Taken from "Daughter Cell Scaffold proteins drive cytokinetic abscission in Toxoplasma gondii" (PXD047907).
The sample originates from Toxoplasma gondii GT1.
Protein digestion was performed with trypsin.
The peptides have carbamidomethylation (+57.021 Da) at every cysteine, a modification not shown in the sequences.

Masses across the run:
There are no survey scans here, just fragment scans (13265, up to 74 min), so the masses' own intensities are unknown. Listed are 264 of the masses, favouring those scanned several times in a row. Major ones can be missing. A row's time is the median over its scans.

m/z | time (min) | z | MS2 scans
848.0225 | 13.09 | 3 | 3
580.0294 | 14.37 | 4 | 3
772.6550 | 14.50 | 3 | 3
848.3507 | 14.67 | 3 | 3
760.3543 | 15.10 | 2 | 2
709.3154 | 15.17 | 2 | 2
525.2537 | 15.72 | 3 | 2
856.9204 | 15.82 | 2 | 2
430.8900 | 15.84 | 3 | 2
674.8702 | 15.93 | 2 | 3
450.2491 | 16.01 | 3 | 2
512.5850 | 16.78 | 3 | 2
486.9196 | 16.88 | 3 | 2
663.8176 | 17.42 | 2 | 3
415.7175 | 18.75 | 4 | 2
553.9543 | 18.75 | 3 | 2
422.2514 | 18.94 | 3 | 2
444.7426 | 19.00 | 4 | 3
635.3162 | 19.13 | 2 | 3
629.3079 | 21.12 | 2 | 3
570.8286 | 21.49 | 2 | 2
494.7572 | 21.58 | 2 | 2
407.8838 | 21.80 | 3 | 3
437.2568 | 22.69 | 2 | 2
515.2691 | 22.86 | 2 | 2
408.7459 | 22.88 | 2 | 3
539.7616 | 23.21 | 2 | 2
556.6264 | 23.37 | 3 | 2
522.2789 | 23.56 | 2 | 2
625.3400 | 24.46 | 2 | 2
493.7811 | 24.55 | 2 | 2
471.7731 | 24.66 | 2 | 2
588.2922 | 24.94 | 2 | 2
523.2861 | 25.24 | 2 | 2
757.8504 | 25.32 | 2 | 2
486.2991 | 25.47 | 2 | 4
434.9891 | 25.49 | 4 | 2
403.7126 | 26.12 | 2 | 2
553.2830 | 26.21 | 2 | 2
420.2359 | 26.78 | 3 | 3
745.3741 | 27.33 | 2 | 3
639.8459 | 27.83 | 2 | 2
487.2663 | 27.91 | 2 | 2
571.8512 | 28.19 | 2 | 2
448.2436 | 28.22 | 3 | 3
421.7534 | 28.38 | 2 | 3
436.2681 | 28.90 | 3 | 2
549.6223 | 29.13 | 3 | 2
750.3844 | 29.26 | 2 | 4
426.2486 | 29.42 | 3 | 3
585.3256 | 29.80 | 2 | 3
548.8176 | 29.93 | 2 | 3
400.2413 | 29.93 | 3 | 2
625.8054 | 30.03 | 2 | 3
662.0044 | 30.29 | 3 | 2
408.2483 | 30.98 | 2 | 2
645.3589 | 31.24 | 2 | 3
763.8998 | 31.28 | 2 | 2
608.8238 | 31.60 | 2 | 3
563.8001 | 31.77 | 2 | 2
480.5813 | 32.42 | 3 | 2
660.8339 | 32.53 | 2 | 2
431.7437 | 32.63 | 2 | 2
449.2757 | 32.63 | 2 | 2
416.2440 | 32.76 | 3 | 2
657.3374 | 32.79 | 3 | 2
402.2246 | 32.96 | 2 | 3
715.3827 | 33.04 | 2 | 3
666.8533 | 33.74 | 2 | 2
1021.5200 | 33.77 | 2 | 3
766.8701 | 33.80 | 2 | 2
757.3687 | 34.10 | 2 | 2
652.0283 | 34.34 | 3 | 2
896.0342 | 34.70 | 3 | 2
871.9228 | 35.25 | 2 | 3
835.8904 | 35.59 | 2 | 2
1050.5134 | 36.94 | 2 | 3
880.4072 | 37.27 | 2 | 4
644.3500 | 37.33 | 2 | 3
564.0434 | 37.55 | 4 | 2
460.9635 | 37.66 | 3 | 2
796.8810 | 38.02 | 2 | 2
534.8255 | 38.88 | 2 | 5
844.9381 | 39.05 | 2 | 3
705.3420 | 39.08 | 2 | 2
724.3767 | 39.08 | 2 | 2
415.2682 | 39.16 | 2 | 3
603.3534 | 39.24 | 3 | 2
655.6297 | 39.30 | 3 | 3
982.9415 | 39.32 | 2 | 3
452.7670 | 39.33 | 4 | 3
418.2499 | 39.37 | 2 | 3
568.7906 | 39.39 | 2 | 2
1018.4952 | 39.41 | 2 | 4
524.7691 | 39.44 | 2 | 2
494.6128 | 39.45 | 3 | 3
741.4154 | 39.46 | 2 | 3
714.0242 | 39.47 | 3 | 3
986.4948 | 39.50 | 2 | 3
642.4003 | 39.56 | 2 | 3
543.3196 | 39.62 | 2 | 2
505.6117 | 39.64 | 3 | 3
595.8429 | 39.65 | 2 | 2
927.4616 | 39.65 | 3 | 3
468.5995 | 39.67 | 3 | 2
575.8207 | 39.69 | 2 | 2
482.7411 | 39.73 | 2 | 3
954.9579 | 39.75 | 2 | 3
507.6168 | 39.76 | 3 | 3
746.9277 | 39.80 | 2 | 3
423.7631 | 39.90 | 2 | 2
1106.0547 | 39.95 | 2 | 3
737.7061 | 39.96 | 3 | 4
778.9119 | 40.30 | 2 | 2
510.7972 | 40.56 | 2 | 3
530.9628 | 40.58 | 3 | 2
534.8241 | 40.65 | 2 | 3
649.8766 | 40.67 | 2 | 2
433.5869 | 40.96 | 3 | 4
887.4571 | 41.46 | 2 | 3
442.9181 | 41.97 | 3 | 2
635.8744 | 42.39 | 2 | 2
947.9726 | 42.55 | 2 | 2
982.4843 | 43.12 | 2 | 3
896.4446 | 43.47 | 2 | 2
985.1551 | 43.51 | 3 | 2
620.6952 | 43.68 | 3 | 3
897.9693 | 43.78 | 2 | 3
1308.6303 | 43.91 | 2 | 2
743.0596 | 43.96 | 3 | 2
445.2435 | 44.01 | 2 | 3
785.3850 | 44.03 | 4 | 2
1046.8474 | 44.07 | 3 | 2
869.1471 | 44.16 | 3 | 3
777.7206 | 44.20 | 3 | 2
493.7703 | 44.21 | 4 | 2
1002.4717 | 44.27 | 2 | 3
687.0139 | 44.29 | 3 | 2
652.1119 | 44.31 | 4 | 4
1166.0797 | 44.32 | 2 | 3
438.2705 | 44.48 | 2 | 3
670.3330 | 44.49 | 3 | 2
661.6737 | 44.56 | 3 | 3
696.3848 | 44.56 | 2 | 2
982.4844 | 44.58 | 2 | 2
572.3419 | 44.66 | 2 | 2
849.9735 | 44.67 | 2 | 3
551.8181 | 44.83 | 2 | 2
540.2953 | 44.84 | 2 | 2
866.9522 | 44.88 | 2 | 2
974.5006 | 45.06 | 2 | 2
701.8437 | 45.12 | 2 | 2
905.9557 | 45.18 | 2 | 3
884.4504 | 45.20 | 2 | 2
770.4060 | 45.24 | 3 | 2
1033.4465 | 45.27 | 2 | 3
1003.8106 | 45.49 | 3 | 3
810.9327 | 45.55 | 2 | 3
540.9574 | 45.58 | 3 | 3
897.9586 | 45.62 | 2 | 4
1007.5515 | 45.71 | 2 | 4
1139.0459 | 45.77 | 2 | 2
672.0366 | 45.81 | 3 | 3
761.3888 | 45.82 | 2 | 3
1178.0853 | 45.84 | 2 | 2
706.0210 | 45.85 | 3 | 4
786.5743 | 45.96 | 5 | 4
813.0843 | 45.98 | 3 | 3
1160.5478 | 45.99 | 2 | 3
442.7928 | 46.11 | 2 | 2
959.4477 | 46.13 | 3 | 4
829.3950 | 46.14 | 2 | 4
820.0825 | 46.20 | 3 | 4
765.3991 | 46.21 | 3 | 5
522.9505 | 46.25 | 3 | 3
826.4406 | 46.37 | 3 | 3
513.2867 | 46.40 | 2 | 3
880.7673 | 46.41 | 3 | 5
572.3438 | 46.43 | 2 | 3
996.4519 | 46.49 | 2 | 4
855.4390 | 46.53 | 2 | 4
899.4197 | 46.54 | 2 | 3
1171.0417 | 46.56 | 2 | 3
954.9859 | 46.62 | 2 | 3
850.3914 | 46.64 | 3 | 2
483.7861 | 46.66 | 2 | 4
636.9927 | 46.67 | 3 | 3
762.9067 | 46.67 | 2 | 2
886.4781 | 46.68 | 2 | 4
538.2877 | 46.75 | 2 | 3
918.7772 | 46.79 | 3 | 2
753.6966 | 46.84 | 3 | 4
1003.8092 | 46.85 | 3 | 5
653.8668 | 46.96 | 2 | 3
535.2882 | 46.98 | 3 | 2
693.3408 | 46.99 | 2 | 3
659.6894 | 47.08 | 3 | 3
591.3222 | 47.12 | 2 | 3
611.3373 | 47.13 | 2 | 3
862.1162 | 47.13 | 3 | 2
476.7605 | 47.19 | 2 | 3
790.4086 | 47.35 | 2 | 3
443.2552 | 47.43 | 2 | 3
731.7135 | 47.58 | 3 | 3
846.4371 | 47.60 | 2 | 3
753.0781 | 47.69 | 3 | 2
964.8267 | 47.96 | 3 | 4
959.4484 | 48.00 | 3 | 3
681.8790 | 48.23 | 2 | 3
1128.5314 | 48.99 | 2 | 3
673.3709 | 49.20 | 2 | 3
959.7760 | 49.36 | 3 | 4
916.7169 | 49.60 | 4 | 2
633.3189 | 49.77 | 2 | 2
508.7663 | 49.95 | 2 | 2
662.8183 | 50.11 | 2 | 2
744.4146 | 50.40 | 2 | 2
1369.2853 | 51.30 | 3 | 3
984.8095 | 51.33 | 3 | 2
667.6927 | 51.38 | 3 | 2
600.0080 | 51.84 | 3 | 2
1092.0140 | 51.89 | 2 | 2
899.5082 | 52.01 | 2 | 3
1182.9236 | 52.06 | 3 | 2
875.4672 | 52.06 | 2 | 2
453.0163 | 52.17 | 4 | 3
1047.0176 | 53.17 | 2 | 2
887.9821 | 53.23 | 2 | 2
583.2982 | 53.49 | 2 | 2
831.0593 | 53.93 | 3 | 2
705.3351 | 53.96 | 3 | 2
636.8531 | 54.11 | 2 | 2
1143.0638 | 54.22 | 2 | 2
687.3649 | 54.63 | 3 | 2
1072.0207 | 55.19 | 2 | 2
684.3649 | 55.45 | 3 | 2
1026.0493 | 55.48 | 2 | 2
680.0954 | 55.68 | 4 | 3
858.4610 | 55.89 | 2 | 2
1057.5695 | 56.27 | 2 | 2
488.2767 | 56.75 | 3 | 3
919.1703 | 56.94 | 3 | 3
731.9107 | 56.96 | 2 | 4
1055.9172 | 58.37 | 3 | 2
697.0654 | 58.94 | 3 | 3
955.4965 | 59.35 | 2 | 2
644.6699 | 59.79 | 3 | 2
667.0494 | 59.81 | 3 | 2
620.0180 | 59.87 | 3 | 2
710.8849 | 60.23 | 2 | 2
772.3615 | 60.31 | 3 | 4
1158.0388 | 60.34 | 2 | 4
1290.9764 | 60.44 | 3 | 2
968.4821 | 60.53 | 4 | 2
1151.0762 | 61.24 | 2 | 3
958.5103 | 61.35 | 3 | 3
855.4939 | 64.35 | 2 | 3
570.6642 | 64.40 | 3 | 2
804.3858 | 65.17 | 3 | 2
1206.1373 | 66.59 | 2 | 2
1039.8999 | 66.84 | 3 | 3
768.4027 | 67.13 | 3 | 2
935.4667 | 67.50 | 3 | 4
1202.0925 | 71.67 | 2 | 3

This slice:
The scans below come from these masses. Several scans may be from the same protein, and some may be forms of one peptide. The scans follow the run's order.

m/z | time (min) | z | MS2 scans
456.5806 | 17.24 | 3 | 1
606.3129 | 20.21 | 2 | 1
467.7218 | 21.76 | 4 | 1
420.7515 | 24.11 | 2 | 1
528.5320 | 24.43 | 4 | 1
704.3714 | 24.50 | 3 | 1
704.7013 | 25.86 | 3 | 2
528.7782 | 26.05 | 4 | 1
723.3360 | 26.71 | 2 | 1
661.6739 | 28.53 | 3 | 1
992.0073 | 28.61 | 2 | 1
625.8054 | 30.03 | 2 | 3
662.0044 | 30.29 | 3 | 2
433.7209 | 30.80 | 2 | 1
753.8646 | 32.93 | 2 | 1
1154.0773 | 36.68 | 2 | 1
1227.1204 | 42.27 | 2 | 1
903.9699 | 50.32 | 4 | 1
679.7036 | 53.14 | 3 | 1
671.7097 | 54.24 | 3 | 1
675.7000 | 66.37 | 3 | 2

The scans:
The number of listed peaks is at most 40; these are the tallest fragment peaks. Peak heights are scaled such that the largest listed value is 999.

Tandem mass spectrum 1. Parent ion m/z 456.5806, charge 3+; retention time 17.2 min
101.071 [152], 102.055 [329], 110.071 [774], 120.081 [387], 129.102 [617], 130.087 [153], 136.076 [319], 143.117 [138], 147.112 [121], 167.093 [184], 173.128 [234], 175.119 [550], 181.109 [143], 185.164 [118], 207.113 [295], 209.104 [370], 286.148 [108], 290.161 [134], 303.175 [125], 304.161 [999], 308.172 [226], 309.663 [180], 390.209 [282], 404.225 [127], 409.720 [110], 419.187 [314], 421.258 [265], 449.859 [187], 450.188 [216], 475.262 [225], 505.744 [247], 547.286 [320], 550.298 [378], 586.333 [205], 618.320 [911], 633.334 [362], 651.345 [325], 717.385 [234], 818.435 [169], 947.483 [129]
Proposed sequence: HAVLETVAKDER (0.99)
Protein: RAP domain-containing protein (TGGT1_237010, S7UQL1)
Assignments:
y1: 175.119
y2: 304.161
y3: 419.187
y4: 547.286
y5: 618.320
y5^2+: 309.663
y6: 717.385
y7: 818.435
y7^2+: 409.720
y8: 947.483
b2: 209.104
b3: 308.172
b4: 421.258
b5: 550.298
b6: 651.345
y2-H2O: 286.148
b3-H2O: 290.161
b6-H2O: 633.334
a2: 181.109
imm. E: 102.055
imm. H: 110.071

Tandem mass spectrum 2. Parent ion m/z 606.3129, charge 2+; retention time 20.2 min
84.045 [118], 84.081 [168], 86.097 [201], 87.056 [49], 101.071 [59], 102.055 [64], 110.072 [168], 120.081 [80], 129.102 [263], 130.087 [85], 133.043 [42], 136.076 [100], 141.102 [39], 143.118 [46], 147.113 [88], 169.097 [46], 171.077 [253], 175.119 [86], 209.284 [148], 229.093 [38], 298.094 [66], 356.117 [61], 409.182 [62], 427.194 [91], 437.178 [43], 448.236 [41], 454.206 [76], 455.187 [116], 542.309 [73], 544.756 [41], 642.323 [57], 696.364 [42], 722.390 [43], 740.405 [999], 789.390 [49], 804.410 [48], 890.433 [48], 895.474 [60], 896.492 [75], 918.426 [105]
Proposed sequence: GGNSGVPTPAAAGR (0.90)
Protein: Uncharacterized protein (TGGT1_207370, S7VYC5)
Assignments:
y1: 175.119
y6: 542.309
y8: 740.405
y10: 896.492
b3: 229.093
y8-H2O: 722.390
b5-NH3: 356.117
b6-H2O: 454.206
b6-NH3: 455.187
a2: 87.056

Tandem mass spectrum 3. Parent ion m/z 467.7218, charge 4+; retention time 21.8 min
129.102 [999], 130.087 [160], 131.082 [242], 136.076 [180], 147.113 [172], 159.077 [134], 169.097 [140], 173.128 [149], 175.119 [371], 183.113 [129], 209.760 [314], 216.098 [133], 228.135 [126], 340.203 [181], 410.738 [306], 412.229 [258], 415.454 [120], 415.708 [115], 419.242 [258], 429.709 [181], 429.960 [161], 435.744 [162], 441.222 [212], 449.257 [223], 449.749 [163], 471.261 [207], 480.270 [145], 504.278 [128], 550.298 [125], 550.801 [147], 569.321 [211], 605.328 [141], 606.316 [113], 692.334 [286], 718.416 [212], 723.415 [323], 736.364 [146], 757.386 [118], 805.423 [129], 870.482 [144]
Proposed sequence: ASCSFSESAASTIKHER (0.99)
Protein: Chorismate synthase (AROC, O02607)
Assignments:
y1: 175.119
y3: 441.222
y4: 569.321
y5^3+: 228.135
y7: 870.482
y7^2+: 435.744
y8^2+: 471.261
y10^2+: 550.298
b2: 159.077
a2: 131.082
y10^2+ iso1: 550.801

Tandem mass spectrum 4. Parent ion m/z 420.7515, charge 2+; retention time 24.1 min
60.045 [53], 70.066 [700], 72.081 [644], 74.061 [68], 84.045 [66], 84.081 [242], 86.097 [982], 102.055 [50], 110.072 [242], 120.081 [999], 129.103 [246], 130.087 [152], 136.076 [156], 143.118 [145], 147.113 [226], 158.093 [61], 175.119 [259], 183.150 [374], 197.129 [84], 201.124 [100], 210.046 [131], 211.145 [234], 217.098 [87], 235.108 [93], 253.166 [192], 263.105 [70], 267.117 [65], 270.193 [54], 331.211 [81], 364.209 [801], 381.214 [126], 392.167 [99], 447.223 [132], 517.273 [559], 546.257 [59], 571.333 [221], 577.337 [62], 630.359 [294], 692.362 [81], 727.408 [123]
Proposed sequence: IPLGEGVR (0.95)
Protein: Chorismate synthase (AROC, O02607)
Assignments:
y1: 175.119
y3: 331.211
y5: 517.273
y6: 630.359
y7: 727.408
y7^2+: 364.209
b2: 211.145
y1-NH3: 158.093
a2: 183.150
imm. P: 70.066
imm. V: 72.081
imm. E-H2O: 84.045
imm. L/I: 86.097
imm. E: 102.055

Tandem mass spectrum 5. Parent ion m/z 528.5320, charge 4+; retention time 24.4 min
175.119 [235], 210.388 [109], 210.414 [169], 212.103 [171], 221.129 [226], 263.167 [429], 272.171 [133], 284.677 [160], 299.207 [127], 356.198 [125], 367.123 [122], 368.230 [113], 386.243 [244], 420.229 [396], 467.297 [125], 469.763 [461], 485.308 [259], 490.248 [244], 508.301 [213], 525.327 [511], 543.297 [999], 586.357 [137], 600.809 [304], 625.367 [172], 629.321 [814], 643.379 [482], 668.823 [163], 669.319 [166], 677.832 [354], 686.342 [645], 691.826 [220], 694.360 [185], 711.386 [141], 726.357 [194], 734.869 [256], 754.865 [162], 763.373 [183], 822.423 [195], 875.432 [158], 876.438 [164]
Proposed sequence: KAVSVTGPNGDFVQGEPRPR (0.99)
Protein: Cold-shock DNA-binding domain-containing protein (TGGT1_320600, S7VSL4)
Assignments:
y1: 175.119
y2: 272.171
y4: 525.327
y4^2+: 263.167
y6: 711.386
y6^2+: 356.198
y7^2+: 420.229
y8^2+: 469.763
y9^2+: 543.297
y10^2+: 600.809
y11^2+: 629.321
y12^2+: 686.342
y13^2+: 734.869
y13^3+: 490.248
y14^2+: 763.373
b3: 299.207
b4: 386.243
b5: 485.308
b6: 586.357
b7: 643.379
y4-NH3: 508.301
y6-NH3: 694.360
y7-NH3: 822.423
y12-NH3^2+: 677.832
y13-NH3^2+: 726.357
y14-NH3^2+: 754.865
b4-H2O: 368.230
b5-H2O: 467.297
b6-H2O^2+: 284.677
b7-H2O: 625.367
PN internal: 212.103

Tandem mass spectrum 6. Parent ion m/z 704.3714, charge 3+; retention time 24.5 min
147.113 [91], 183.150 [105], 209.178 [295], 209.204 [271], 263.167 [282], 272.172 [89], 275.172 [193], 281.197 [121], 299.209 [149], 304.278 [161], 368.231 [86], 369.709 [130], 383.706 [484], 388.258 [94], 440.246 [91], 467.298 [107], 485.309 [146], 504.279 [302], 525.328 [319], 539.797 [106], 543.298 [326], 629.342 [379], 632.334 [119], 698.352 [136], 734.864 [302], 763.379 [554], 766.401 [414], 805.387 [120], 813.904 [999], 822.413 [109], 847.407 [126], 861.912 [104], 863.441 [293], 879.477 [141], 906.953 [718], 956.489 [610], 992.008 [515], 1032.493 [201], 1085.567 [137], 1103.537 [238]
Same neutral mass as scan 5, in a different charge state and at about the same time. Recurring here: scan 5's b3, b5, y2, y4, y4^2+, y9^2+, y13^2+ and y14^2+.
Proposed sequence: KAVSVTGPNGDFVQGEPRPR (0.99)
Protein: Cold-shock DNA-binding domain-containing protein (TGGT1_320600, S7VSL4)
Assignments:
y2: 272.172
y4: 525.328
y4^2+: 263.167
y9^2+: 543.298
y13^2+: 734.864
y14^2+: 763.379
y15^2+: 813.904
y16^2+: 863.441
y17^2+: 906.953
y18^2+: 956.489
y19^2+: 992.008
b3: 299.209
b5: 485.309
y15-NH3^2+: 805.387
b3-H2O: 281.197
b4-H2O: 368.231
b5-H2O: 467.298

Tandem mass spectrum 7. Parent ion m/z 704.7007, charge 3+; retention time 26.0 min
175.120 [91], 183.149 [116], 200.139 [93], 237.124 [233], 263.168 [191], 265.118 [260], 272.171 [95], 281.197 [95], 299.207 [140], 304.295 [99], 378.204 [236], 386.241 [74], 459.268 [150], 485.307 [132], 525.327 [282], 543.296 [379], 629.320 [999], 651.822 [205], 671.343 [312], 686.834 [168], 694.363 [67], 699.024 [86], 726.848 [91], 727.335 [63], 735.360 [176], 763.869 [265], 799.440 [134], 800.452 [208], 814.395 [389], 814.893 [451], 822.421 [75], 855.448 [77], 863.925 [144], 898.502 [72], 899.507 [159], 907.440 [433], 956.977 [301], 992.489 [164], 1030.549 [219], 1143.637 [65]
Against scan 5, this peptide measures about 0.98 Da heavier. Shared peaks include that scan's b4, b5, y1, y2, y4, y4^2+, y9^2+ and y11^2+. Shifted by that mass, divided by the ion's charge: scan 5's y12^2+ to 686.834, y13^2+ to 735.360, y14^2+ to 763.869.
Proposed sequence: KAVSVTGPN[Deamidated]GDFVQGEPRPR (0.99)
Protein: Cold-shock DNA-binding domain-containing protein (TGGT1_320600, S7VSL4)
Assignments:
y1: 175.120
y2: 272.171
y4: 525.327
y4^2+: 263.168
y9^2+: 543.296
y11^2+: 629.320
y12^2+: 686.834
y13^2+: 735.360
y14^2+: 763.869
y15^2+: 814.395
y16^2+: 863.925
y17^2+: 907.440
y18^2+: 956.977
y19^2+: 992.489
b2: 200.139
b3: 299.207
b4: 386.241
b5: 485.307
b9: 855.448
y6-NH3: 694.363
y7-NH3: 822.421
y13-NH3^2+: 726.848
b3-H2O: 281.197
prec-NH3^3+: 699.024
y15^2+ iso1: 814.893

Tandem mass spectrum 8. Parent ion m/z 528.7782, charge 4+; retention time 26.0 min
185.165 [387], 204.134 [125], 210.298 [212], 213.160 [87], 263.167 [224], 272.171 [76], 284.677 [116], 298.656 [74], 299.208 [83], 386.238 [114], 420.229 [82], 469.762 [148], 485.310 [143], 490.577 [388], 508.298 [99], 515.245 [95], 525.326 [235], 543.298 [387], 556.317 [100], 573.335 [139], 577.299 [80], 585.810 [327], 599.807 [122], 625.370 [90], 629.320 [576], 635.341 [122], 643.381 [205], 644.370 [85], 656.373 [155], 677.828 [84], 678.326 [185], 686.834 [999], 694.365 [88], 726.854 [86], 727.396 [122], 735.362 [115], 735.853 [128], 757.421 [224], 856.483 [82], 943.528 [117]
The same neutral mass as scan 7, at another charge and at about the same time. Recurring here: scan 7's b5, y2, y4, y4^2+, y9^2+, y11^2+, y12^2+ and y13^2+.
Proposed sequence: KAVSVTGPN[Deamidated]GDFVQGEPRPR (0.99)
Protein: Cold-shock DNA-binding domain-containing protein (TGGT1_320600, S7VSL4)
Assignments:
y2: 272.171
y4: 525.326
y4^2+: 263.167
y7^2+: 420.229
y8^2+: 469.762
y9^2+: 543.298
y11^2+: 629.320
y12^2+: 686.834
y13^2+: 735.362
y13^3+: 490.577
b3: 299.208
b4: 386.238
b5: 485.310
b7: 643.381
y4-NH3: 508.298
y6-NH3: 694.365
y12-H2O^2+: 677.828
y12-NH3^2+: 678.326
y13-NH3^2+: 726.854
b6-H2O^2+: 284.677
b7-H2O: 625.370

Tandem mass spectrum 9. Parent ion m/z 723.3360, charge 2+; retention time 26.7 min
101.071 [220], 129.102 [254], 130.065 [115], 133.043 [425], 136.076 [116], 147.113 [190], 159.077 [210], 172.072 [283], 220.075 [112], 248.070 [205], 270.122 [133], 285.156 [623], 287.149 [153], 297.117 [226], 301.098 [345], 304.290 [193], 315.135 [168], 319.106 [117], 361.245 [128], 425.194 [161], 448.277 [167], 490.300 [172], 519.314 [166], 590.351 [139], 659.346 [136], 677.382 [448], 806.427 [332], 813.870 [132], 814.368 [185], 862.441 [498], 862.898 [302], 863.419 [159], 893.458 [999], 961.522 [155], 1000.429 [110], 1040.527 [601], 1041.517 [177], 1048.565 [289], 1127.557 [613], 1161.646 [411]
Proposed sequence: ASCSFSESAASTIK (0.99)
Protein: Chorismate synthase (AROC, O02607)
Assignments:
y1: 147.113
y3: 361.245
y4: 448.277
y5: 519.314
y6: 590.351
y7: 677.382
y8: 806.427
y9: 893.458
y10: 1040.527
y11: 1127.557
b2: 159.077
b3: 319.106
y1-H2O: 129.102
b3-H2O: 301.098
SC-CO internal: 220.075
SC internal: 248.070
imm. C(cam): 133.043

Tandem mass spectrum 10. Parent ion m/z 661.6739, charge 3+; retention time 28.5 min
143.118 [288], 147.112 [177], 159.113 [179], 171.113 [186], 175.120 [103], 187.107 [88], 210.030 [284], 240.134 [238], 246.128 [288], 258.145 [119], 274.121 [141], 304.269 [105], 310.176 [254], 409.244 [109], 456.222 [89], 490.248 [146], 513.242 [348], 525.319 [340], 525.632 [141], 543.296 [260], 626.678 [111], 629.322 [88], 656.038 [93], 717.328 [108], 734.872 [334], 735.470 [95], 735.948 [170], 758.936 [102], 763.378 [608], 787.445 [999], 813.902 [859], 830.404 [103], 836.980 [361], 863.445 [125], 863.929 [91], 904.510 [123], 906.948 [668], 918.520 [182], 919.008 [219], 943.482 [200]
Against scan 6, the neutral mass is about 128.09 Da lighter. The peaks in common include that scan's y4, y9^2+, y13^2+, y14^2+, y15^2+, y16^2+ and y17^2+. Moved by the same mass: that scan's b3 to 171.113 (b2 here).
Proposed sequence: AVSVTGPNGDFVQGEPRPR (0.99)
Protein: Cold-shock DNA-binding domain-containing protein (TGGT1_320600, S7VSL4)
Assignments:
y1: 175.120
y4: 525.319
y9^2+: 543.296
y11^2+: 629.322
y13^2+: 734.872
y14^2+: 763.378
y15^2+: 813.902
y16^2+: 863.445
y17^2+: 906.948
b2: 171.113
b3: 258.145
b3-H2O: 240.134
a2: 143.118
VS-CO internal: 159.113
VS internal: 187.107

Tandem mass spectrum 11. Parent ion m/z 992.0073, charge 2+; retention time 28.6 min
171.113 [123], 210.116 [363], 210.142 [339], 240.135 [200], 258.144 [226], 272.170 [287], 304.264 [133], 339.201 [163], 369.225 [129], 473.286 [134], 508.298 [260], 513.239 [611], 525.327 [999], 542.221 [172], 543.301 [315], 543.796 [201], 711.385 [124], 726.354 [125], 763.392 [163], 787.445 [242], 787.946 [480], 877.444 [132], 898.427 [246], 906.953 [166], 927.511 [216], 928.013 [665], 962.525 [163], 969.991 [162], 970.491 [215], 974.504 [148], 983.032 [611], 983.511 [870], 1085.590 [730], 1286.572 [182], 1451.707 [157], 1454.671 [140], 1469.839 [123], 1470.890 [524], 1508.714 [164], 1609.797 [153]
Same neutral mass as scan 10, in a different charge state and at about the same time. The peaks in common include that scan's b2, b3, y4, y9^2+, y14^2+ and y17^2+.
Proposed sequence: AVSVTGPNGDFVQGEPRPR (0.90)
Protein: Cold-shock DNA-binding domain-containing protein (TGGT1_320600, S7VSL4)
Assignments:
y2: 272.170
y4: 525.327
y6: 711.385
y9: 1085.590
y9^2+: 543.301
y14^2+: 763.392
y17^2+: 906.953
b2: 171.113
b3: 258.144
b10: 898.427
y4-NH3: 508.298
y13-NH3: 1451.707
y13-NH3^2+: 726.354
y14-NH3: 1508.714
y15-NH3: 1609.797
b3-H2O: 240.135
b4-H2O: 339.201
prec-NH3^2+: 983.511

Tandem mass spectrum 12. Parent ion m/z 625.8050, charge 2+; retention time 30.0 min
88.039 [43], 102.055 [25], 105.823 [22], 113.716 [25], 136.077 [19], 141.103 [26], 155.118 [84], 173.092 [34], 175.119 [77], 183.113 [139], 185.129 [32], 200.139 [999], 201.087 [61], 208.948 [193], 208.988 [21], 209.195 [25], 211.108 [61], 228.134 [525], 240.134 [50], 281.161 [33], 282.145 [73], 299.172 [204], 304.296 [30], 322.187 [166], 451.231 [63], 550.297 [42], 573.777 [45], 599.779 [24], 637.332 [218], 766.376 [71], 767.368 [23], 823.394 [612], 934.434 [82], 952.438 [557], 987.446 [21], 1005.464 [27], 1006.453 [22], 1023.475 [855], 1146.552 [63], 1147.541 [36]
Proposed sequence: NLAEGESVEFR (0.99)
Protein: Cold-shock DNA-binding domain-containing protein (TGGT1_320600, S7VSL4)
Assignments:
y1: 175.119
y2: 322.187
y3: 451.231
y4: 550.297
y5: 637.332
y6: 766.376
y7: 823.394
y8: 952.438
y9: 1023.475
b2: 228.134
b3: 299.172
y8-H2O: 934.434
y9-H2O: 1005.464
y9-NH3: 1006.453
b2-NH3: 211.108
b3-H2O: 281.161
b3-NH3: 282.145
a2: 200.139
AE-CO internal: 173.092
LA internal: 185.129
AE internal: 201.087
imm. E: 102.055

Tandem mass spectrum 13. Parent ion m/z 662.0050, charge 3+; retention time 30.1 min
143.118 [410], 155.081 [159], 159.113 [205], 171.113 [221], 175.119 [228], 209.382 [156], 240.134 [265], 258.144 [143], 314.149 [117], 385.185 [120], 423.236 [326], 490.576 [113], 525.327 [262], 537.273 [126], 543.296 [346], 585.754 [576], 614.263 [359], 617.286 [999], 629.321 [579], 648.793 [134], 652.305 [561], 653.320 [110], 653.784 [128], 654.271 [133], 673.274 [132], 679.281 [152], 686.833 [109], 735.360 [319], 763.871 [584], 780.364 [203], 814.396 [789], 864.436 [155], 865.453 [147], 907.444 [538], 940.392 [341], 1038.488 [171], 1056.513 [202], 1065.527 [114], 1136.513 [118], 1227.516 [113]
Relative to scan 11, this peptide measures about 0.99 Da heavier. The peaks in common include that scan's b2, b3, y4 and y9^2+. Moved by the same mass, divided by the ion's charge: that scan's y14^2+ to 763.871, y17^2+ to 907.444.
Proposed sequence: AVSVTGPN[Deamidated]GDFVQGEPRPR (0.99)
Protein: Cold-shock DNA-binding domain-containing protein (TGGT1_320600, S7VSL4)
Assignments:
y1: 175.119
y4: 525.327
y9^2+: 543.296
y11^2+: 629.321
y12^2+: 686.833
y13^2+: 735.360
y14^2+: 763.871
y15^2+: 814.396
y17^2+: 907.444
b2: 171.113
b3: 258.144
b3-H2O: 240.134
a2: 143.118
GP internal: 155.081

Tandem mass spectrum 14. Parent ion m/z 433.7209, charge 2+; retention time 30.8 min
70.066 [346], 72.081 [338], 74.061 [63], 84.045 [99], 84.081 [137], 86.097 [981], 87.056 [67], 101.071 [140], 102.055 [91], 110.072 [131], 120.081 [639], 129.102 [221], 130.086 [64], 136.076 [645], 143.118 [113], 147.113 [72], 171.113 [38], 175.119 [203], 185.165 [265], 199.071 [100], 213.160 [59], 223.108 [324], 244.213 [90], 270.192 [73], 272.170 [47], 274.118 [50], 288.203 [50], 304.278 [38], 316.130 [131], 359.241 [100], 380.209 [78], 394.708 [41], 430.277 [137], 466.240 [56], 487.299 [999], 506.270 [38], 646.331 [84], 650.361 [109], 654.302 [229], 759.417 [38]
Proposed sequence: [Acetyl]-SSYGAALR (0.99)
Protein: Chorismate synthase (AROC, O02607)
Assignments:
y1: 175.119
y2: 288.203
y3: 359.241
y4: 430.277
y5: 487.299
y6: 650.361
y2-H2O: 270.192
b2-H2O: 199.071
a1: 102.055
imm. L/I: 86.097
imm. Y: 136.076

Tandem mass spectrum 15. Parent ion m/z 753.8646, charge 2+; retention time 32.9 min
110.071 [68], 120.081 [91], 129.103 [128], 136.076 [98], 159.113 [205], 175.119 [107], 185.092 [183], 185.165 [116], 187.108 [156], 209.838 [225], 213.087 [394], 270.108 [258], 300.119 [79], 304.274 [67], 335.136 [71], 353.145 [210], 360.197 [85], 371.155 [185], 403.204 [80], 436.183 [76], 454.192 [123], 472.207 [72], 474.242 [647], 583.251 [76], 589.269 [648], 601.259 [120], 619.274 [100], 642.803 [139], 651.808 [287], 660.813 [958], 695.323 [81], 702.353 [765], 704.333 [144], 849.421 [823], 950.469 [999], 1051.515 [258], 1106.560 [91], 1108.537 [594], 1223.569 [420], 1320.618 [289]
Proposed sequence: VSPDGTTFLDANNR (0.99)
Protein: Chorismate synthase (AROC, O02607)
Assignments:
y1: 175.119
y3: 403.204
y4: 474.242
y5: 589.269
y6: 702.353
y7: 849.421
y8: 950.469
y9: 1051.515
y10: 1108.537
y11: 1223.569
y12: 1320.618
y12^2+: 660.813
y13^2+: 704.333
b2: 187.108
y12-H2O^2+: 651.808
y13-H2O^2+: 695.323
a2: 159.113
SP internal: 185.092
PD internal: 213.087
PDG internal: 270.108
SPD internal: 300.119
PDGT internal: 371.155
PDGTT internal: 472.207
PDGTTF internal: 619.274
imm. F: 120.081

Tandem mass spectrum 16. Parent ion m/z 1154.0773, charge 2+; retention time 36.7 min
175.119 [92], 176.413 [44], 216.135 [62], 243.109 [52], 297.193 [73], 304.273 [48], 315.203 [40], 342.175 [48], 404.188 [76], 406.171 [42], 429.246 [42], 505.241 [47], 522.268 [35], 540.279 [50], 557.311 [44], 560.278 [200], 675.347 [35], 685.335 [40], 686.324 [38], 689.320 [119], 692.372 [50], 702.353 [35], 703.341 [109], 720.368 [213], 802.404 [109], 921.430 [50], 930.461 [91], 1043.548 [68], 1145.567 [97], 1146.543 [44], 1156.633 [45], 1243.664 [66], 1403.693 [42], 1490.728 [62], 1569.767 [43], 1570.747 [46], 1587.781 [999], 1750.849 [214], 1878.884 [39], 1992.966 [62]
Proposed sequence: SKVNQYPSCSLLQLEGVNDR (0.99)
Protein: Ribosomal protein RPL35A (TGGT1_249250, A0A125YPQ6)
Assignments:
y1: 175.119
y3: 404.188
y5: 560.278
y6: 689.320
y7: 802.404
y8: 930.461
y9: 1043.548
y10: 1156.633
y11: 1243.664
y12: 1403.693
y12^2+: 702.353
y13: 1490.728
y14: 1587.781
y15: 1750.849
y16: 1878.884
y17: 1992.966
b2: 216.135
b3: 315.203
b4: 429.246
b5: 557.311
b6: 720.368
y14-H2O: 1569.767
y14-NH3: 1570.747
b3-H2O: 297.193
b5-NH3: 540.279
b6-NH3: 703.341
a6: 692.372
prec-NH3^2+: 1145.567
NQ internal: 243.109
VNQ internal: 342.175
NQY internal: 406.171
VNQY internal: 505.241

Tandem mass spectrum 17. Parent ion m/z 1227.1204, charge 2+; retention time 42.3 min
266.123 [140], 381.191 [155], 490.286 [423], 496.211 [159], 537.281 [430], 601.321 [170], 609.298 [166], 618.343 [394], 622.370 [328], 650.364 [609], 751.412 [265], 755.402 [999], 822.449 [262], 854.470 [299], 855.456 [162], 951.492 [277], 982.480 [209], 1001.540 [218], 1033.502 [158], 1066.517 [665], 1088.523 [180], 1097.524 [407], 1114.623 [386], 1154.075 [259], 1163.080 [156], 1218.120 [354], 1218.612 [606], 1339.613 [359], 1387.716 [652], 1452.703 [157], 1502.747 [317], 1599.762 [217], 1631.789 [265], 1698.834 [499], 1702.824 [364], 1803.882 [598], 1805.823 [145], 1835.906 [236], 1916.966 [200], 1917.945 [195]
Proposed sequence: KGFGFITAEDGTDLFVHQTEIK (0.99)
Protein: Cold-shock DNA-binding domain-containing protein (TGGT1_320600, S7VSL4)
Assignments:
y4: 490.286
y5: 618.343
y6: 755.402
y7: 854.470
y8: 1001.540
y9: 1114.623
y12: 1387.716
y13: 1502.747
y14: 1631.789
y15: 1702.824
y16: 1803.882
y17: 1916.966
y21^2+: 1163.080
b5: 537.281
b6: 650.364
b7: 751.412
b8: 822.449
b9: 951.492
b10: 1066.517
b13: 1339.613
b14: 1452.703
b15: 1599.762
b16: 1698.834
b17: 1835.906
b18^2+: 982.480
b20^2+: 1097.524
b21^2+: 1154.075
y5-NH3: 601.321
b20-H2O^2+: 1088.523
a6: 622.370
prec-H2O^2+: 1218.120
prec-NH3^2+: 1218.612
HQ internal: 266.123
HQTE internal: 496.211

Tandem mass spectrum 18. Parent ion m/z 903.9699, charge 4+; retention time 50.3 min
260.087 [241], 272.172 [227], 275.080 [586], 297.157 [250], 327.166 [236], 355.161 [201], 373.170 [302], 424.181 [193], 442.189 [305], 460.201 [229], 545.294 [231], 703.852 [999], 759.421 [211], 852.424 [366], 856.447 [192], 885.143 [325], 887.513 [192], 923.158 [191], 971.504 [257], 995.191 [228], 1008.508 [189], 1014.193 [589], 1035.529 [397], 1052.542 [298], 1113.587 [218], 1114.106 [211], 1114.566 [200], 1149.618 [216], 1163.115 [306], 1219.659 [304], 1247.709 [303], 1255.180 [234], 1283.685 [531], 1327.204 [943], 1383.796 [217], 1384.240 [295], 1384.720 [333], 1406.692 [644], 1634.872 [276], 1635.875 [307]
Proposed sequence: SLGDSIGGCISGAIVRPPLGLGEPCFDKVEAELAK (0.90)
Protein: Chorismate synthase (AROC, O02607)
Assignments:
y7: 759.421
y8: 887.513
y10: 1149.618
y12: 1406.692
y12^2+: 703.852
y19^2+: 1035.529
y20^2+: 1113.587
y21^2+: 1163.115
y22^2+: 1219.659
y23^2+: 1255.180
y24^2+: 1283.685
y25^2+: 1327.204
y25^3+: 885.143
y28^3+: 995.191
y29^3+: 1014.193
b4: 373.170
b5: 460.201
b4-H2O: 355.161
b5-H2O: 442.189
GDS internal: 260.087
GGC internal: 275.080

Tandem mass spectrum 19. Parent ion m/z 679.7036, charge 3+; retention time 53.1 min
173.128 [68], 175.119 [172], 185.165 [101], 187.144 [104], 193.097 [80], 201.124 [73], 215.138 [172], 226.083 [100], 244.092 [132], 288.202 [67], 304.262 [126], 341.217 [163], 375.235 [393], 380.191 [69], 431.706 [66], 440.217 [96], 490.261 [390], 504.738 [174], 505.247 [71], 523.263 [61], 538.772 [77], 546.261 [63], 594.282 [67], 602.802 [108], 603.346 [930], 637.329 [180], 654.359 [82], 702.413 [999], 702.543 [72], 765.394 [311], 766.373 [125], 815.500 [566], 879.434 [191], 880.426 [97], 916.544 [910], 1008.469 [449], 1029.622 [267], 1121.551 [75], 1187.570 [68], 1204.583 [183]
Proposed sequence: LEHSGLQNELTLVLDSLR (0.99)
Protein: RAP domain-containing protein (TGGT1_237010, S7UQL1)
Assignments:
y1: 175.119
y2: 288.202
y3: 375.235
y4: 490.261
y5: 603.346
y6: 702.413
y7: 815.500
y8: 916.544
y9: 1029.622
b3: 380.191
b6: 637.329
b7: 765.394
b8: 879.434
b8^2+: 440.217
b9: 1008.469
b9^2+: 504.738
b10: 1121.551
b8-NH3^2+: 431.706
b11-H2O: 1204.583
b11-H2O^2+: 602.802
a2: 215.138
SL-CO internal: 173.128
SL internal: 201.124
NE-H2O internal: 226.083
NE internal: 244.092

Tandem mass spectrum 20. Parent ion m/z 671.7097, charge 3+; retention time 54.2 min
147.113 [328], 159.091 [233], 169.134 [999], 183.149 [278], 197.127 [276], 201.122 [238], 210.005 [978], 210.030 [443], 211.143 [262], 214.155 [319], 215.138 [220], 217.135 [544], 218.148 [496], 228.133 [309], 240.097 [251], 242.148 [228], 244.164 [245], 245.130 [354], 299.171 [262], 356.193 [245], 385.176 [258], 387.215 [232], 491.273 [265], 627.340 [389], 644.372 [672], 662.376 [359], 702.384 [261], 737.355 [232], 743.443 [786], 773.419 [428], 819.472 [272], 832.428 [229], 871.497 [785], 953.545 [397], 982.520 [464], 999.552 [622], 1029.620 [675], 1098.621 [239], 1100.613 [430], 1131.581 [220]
Proposed sequence: LMSTGVIAAAVQQVQQAVAK (0.99)
Protein: Uncharacterized protein (TGGT1_207370, S7VYC5)
Assignments:
y1: 147.113
y2: 218.148
y6: 644.372
y7: 743.443
y8: 871.497
y9: 999.552
y10: 1098.621
b2: 245.130
b7: 702.384
b8: 773.419
y2-NH3: 201.122
y6-NH3: 627.340
y9-NH3: 982.520
a2: 217.135
VQ internal: 228.133
AAV internal: 242.148
AVQ internal: 299.171
VQQ internal: 356.193

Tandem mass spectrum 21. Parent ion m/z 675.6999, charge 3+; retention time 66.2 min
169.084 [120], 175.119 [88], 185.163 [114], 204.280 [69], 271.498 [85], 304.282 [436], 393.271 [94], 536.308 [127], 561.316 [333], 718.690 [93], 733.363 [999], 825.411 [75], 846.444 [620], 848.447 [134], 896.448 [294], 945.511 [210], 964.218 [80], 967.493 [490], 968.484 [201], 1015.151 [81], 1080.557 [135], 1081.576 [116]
Proposed sequence: APPLVESMAALVIGDLCLR (0.90)
Protein: Chorismate synthase (AROC, O02607)
Assignments:
y1: 175.119
y4: 561.316
y6: 733.363
y7: 846.444
y8: 945.511
b8: 825.411
b9: 896.448
b10: 967.493
b11: 1080.557

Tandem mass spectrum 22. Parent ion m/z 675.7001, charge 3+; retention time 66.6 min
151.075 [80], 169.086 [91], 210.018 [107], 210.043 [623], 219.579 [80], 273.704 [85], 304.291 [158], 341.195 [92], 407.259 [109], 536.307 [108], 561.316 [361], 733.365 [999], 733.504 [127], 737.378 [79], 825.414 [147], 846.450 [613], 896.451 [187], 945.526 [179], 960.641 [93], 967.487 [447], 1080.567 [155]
The same precursor as scan 21 and at about the same time. Recurring here: scan 21's b8, b9, b10, b11, y4, y6, y7 and y8.
Proposed sequence: APPLVESMAALVIGDLCLR (0.90)
Protein: Chorismate synthase (AROC, O02607)
Assignments:
y4: 561.316
y6: 733.365
y7: 846.450
y8: 945.526
b8: 825.414
b9: 896.451
b10: 967.487
b11: 1080.567
PPLVE internal: 536.307

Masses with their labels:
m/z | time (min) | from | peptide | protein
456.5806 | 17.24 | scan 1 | HAVLETVAKDER | RAP domain-containing protein (S7UQL1)
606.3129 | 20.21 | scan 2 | GGNSGVPTPAAAGR | Uncharacterized protein (S7VYC5)
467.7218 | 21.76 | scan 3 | ASCSFSESAASTIKHER | AROC
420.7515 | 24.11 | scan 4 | IPLGEGVR | AROC
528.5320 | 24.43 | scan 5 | KAVSVTGPNGDFVQGEPRPR | Cold-shock DNA-binding domain-containing protein (S7VSL4)
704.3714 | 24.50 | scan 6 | KAVSVTGPNGDFVQGEPRPR | Cold-shock DNA-binding domain-containing protein (S7VSL4)
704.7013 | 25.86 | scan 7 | KAVSVTGPN[Deamidated]GDFVQGEPRPR | Cold-shock DNA-binding domain-containing protein (S7VSL4)
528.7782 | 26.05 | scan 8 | KAVSVTGPN[Deamidated]GDFVQGEPRPR | Cold-shock DNA-binding domain-containing protein (S7VSL4)
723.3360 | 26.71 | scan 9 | ASCSFSESAASTIK | AROC
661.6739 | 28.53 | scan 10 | AVSVTGPNGDFVQGEPRPR | Cold-shock DNA-binding domain-containing protein (S7VSL4)
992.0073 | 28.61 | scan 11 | AVSVTGPNGDFVQGEPRPR | Cold-shock DNA-binding domain-containing protein (S7VSL4)
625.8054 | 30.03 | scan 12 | NLAEGESVEFR | Cold-shock DNA-binding domain-containing protein (S7VSL4)
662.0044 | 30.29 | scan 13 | AVSVTGPN[Deamidated]GDFVQGEPRPR | Cold-shock DNA-binding domain-containing protein (S7VSL4)
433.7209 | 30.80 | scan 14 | [Acetyl]-SSYGAALR | AROC
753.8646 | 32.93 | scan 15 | VSPDGTTFLDANNR | AROC
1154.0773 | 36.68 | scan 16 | SKVNQYPSCSLLQLEGVNDR | Ribosomal protein RPL35A (A0A125YPQ6)
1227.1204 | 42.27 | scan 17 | KGFGFITAEDGTDLFVHQTEIK | Cold-shock DNA-binding domain-containing protein (S7VSL4)
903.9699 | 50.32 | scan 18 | SLGDSIGGCISGAIVRPPLGLGEPCFDKVEAELAK | AROC
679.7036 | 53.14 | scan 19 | LEHSGLQNELTLVLDSLR | RAP domain-containing protein (S7UQL1)
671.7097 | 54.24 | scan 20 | LMSTGVIAAAVQQVQQAVAK | Uncharacterized protein (S7VYC5)
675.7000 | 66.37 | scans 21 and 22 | APPLVESMAALVIGDLCLR | AROC

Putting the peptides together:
- Scans 1 and 19: 2 peptides of RAP domain-containing protein (TGGT1_237010, S7UQL1). These scans cover residues 193-204 and 532-549 of its 645 residues.
- Scans 2 and 20: 2 peptides of Uncharacterized protein (TGGT1_207370, S7VYC5). These scans cover residues 205-218 and 625-644 of its 1373 residues.
- Scans 3, 4, 9, 14, 15, 18, 21 and 22: 7 peptides of Chorismate synthase (AROC, O02607). These scans cover residues 2-9, 189-202, 258-292, 329-345, 426-433 and 496-514 of its 536 residues.
- Scans 5, 6, 7, 8, 10, 11, 12, 13 and 17: 4 peptides of Cold-shock DNA-binding domain-containing protein (TGGT1_320600, S7VSL4). These scans cover residues 99-120, 126-136 and 146-165 of its 209 residues.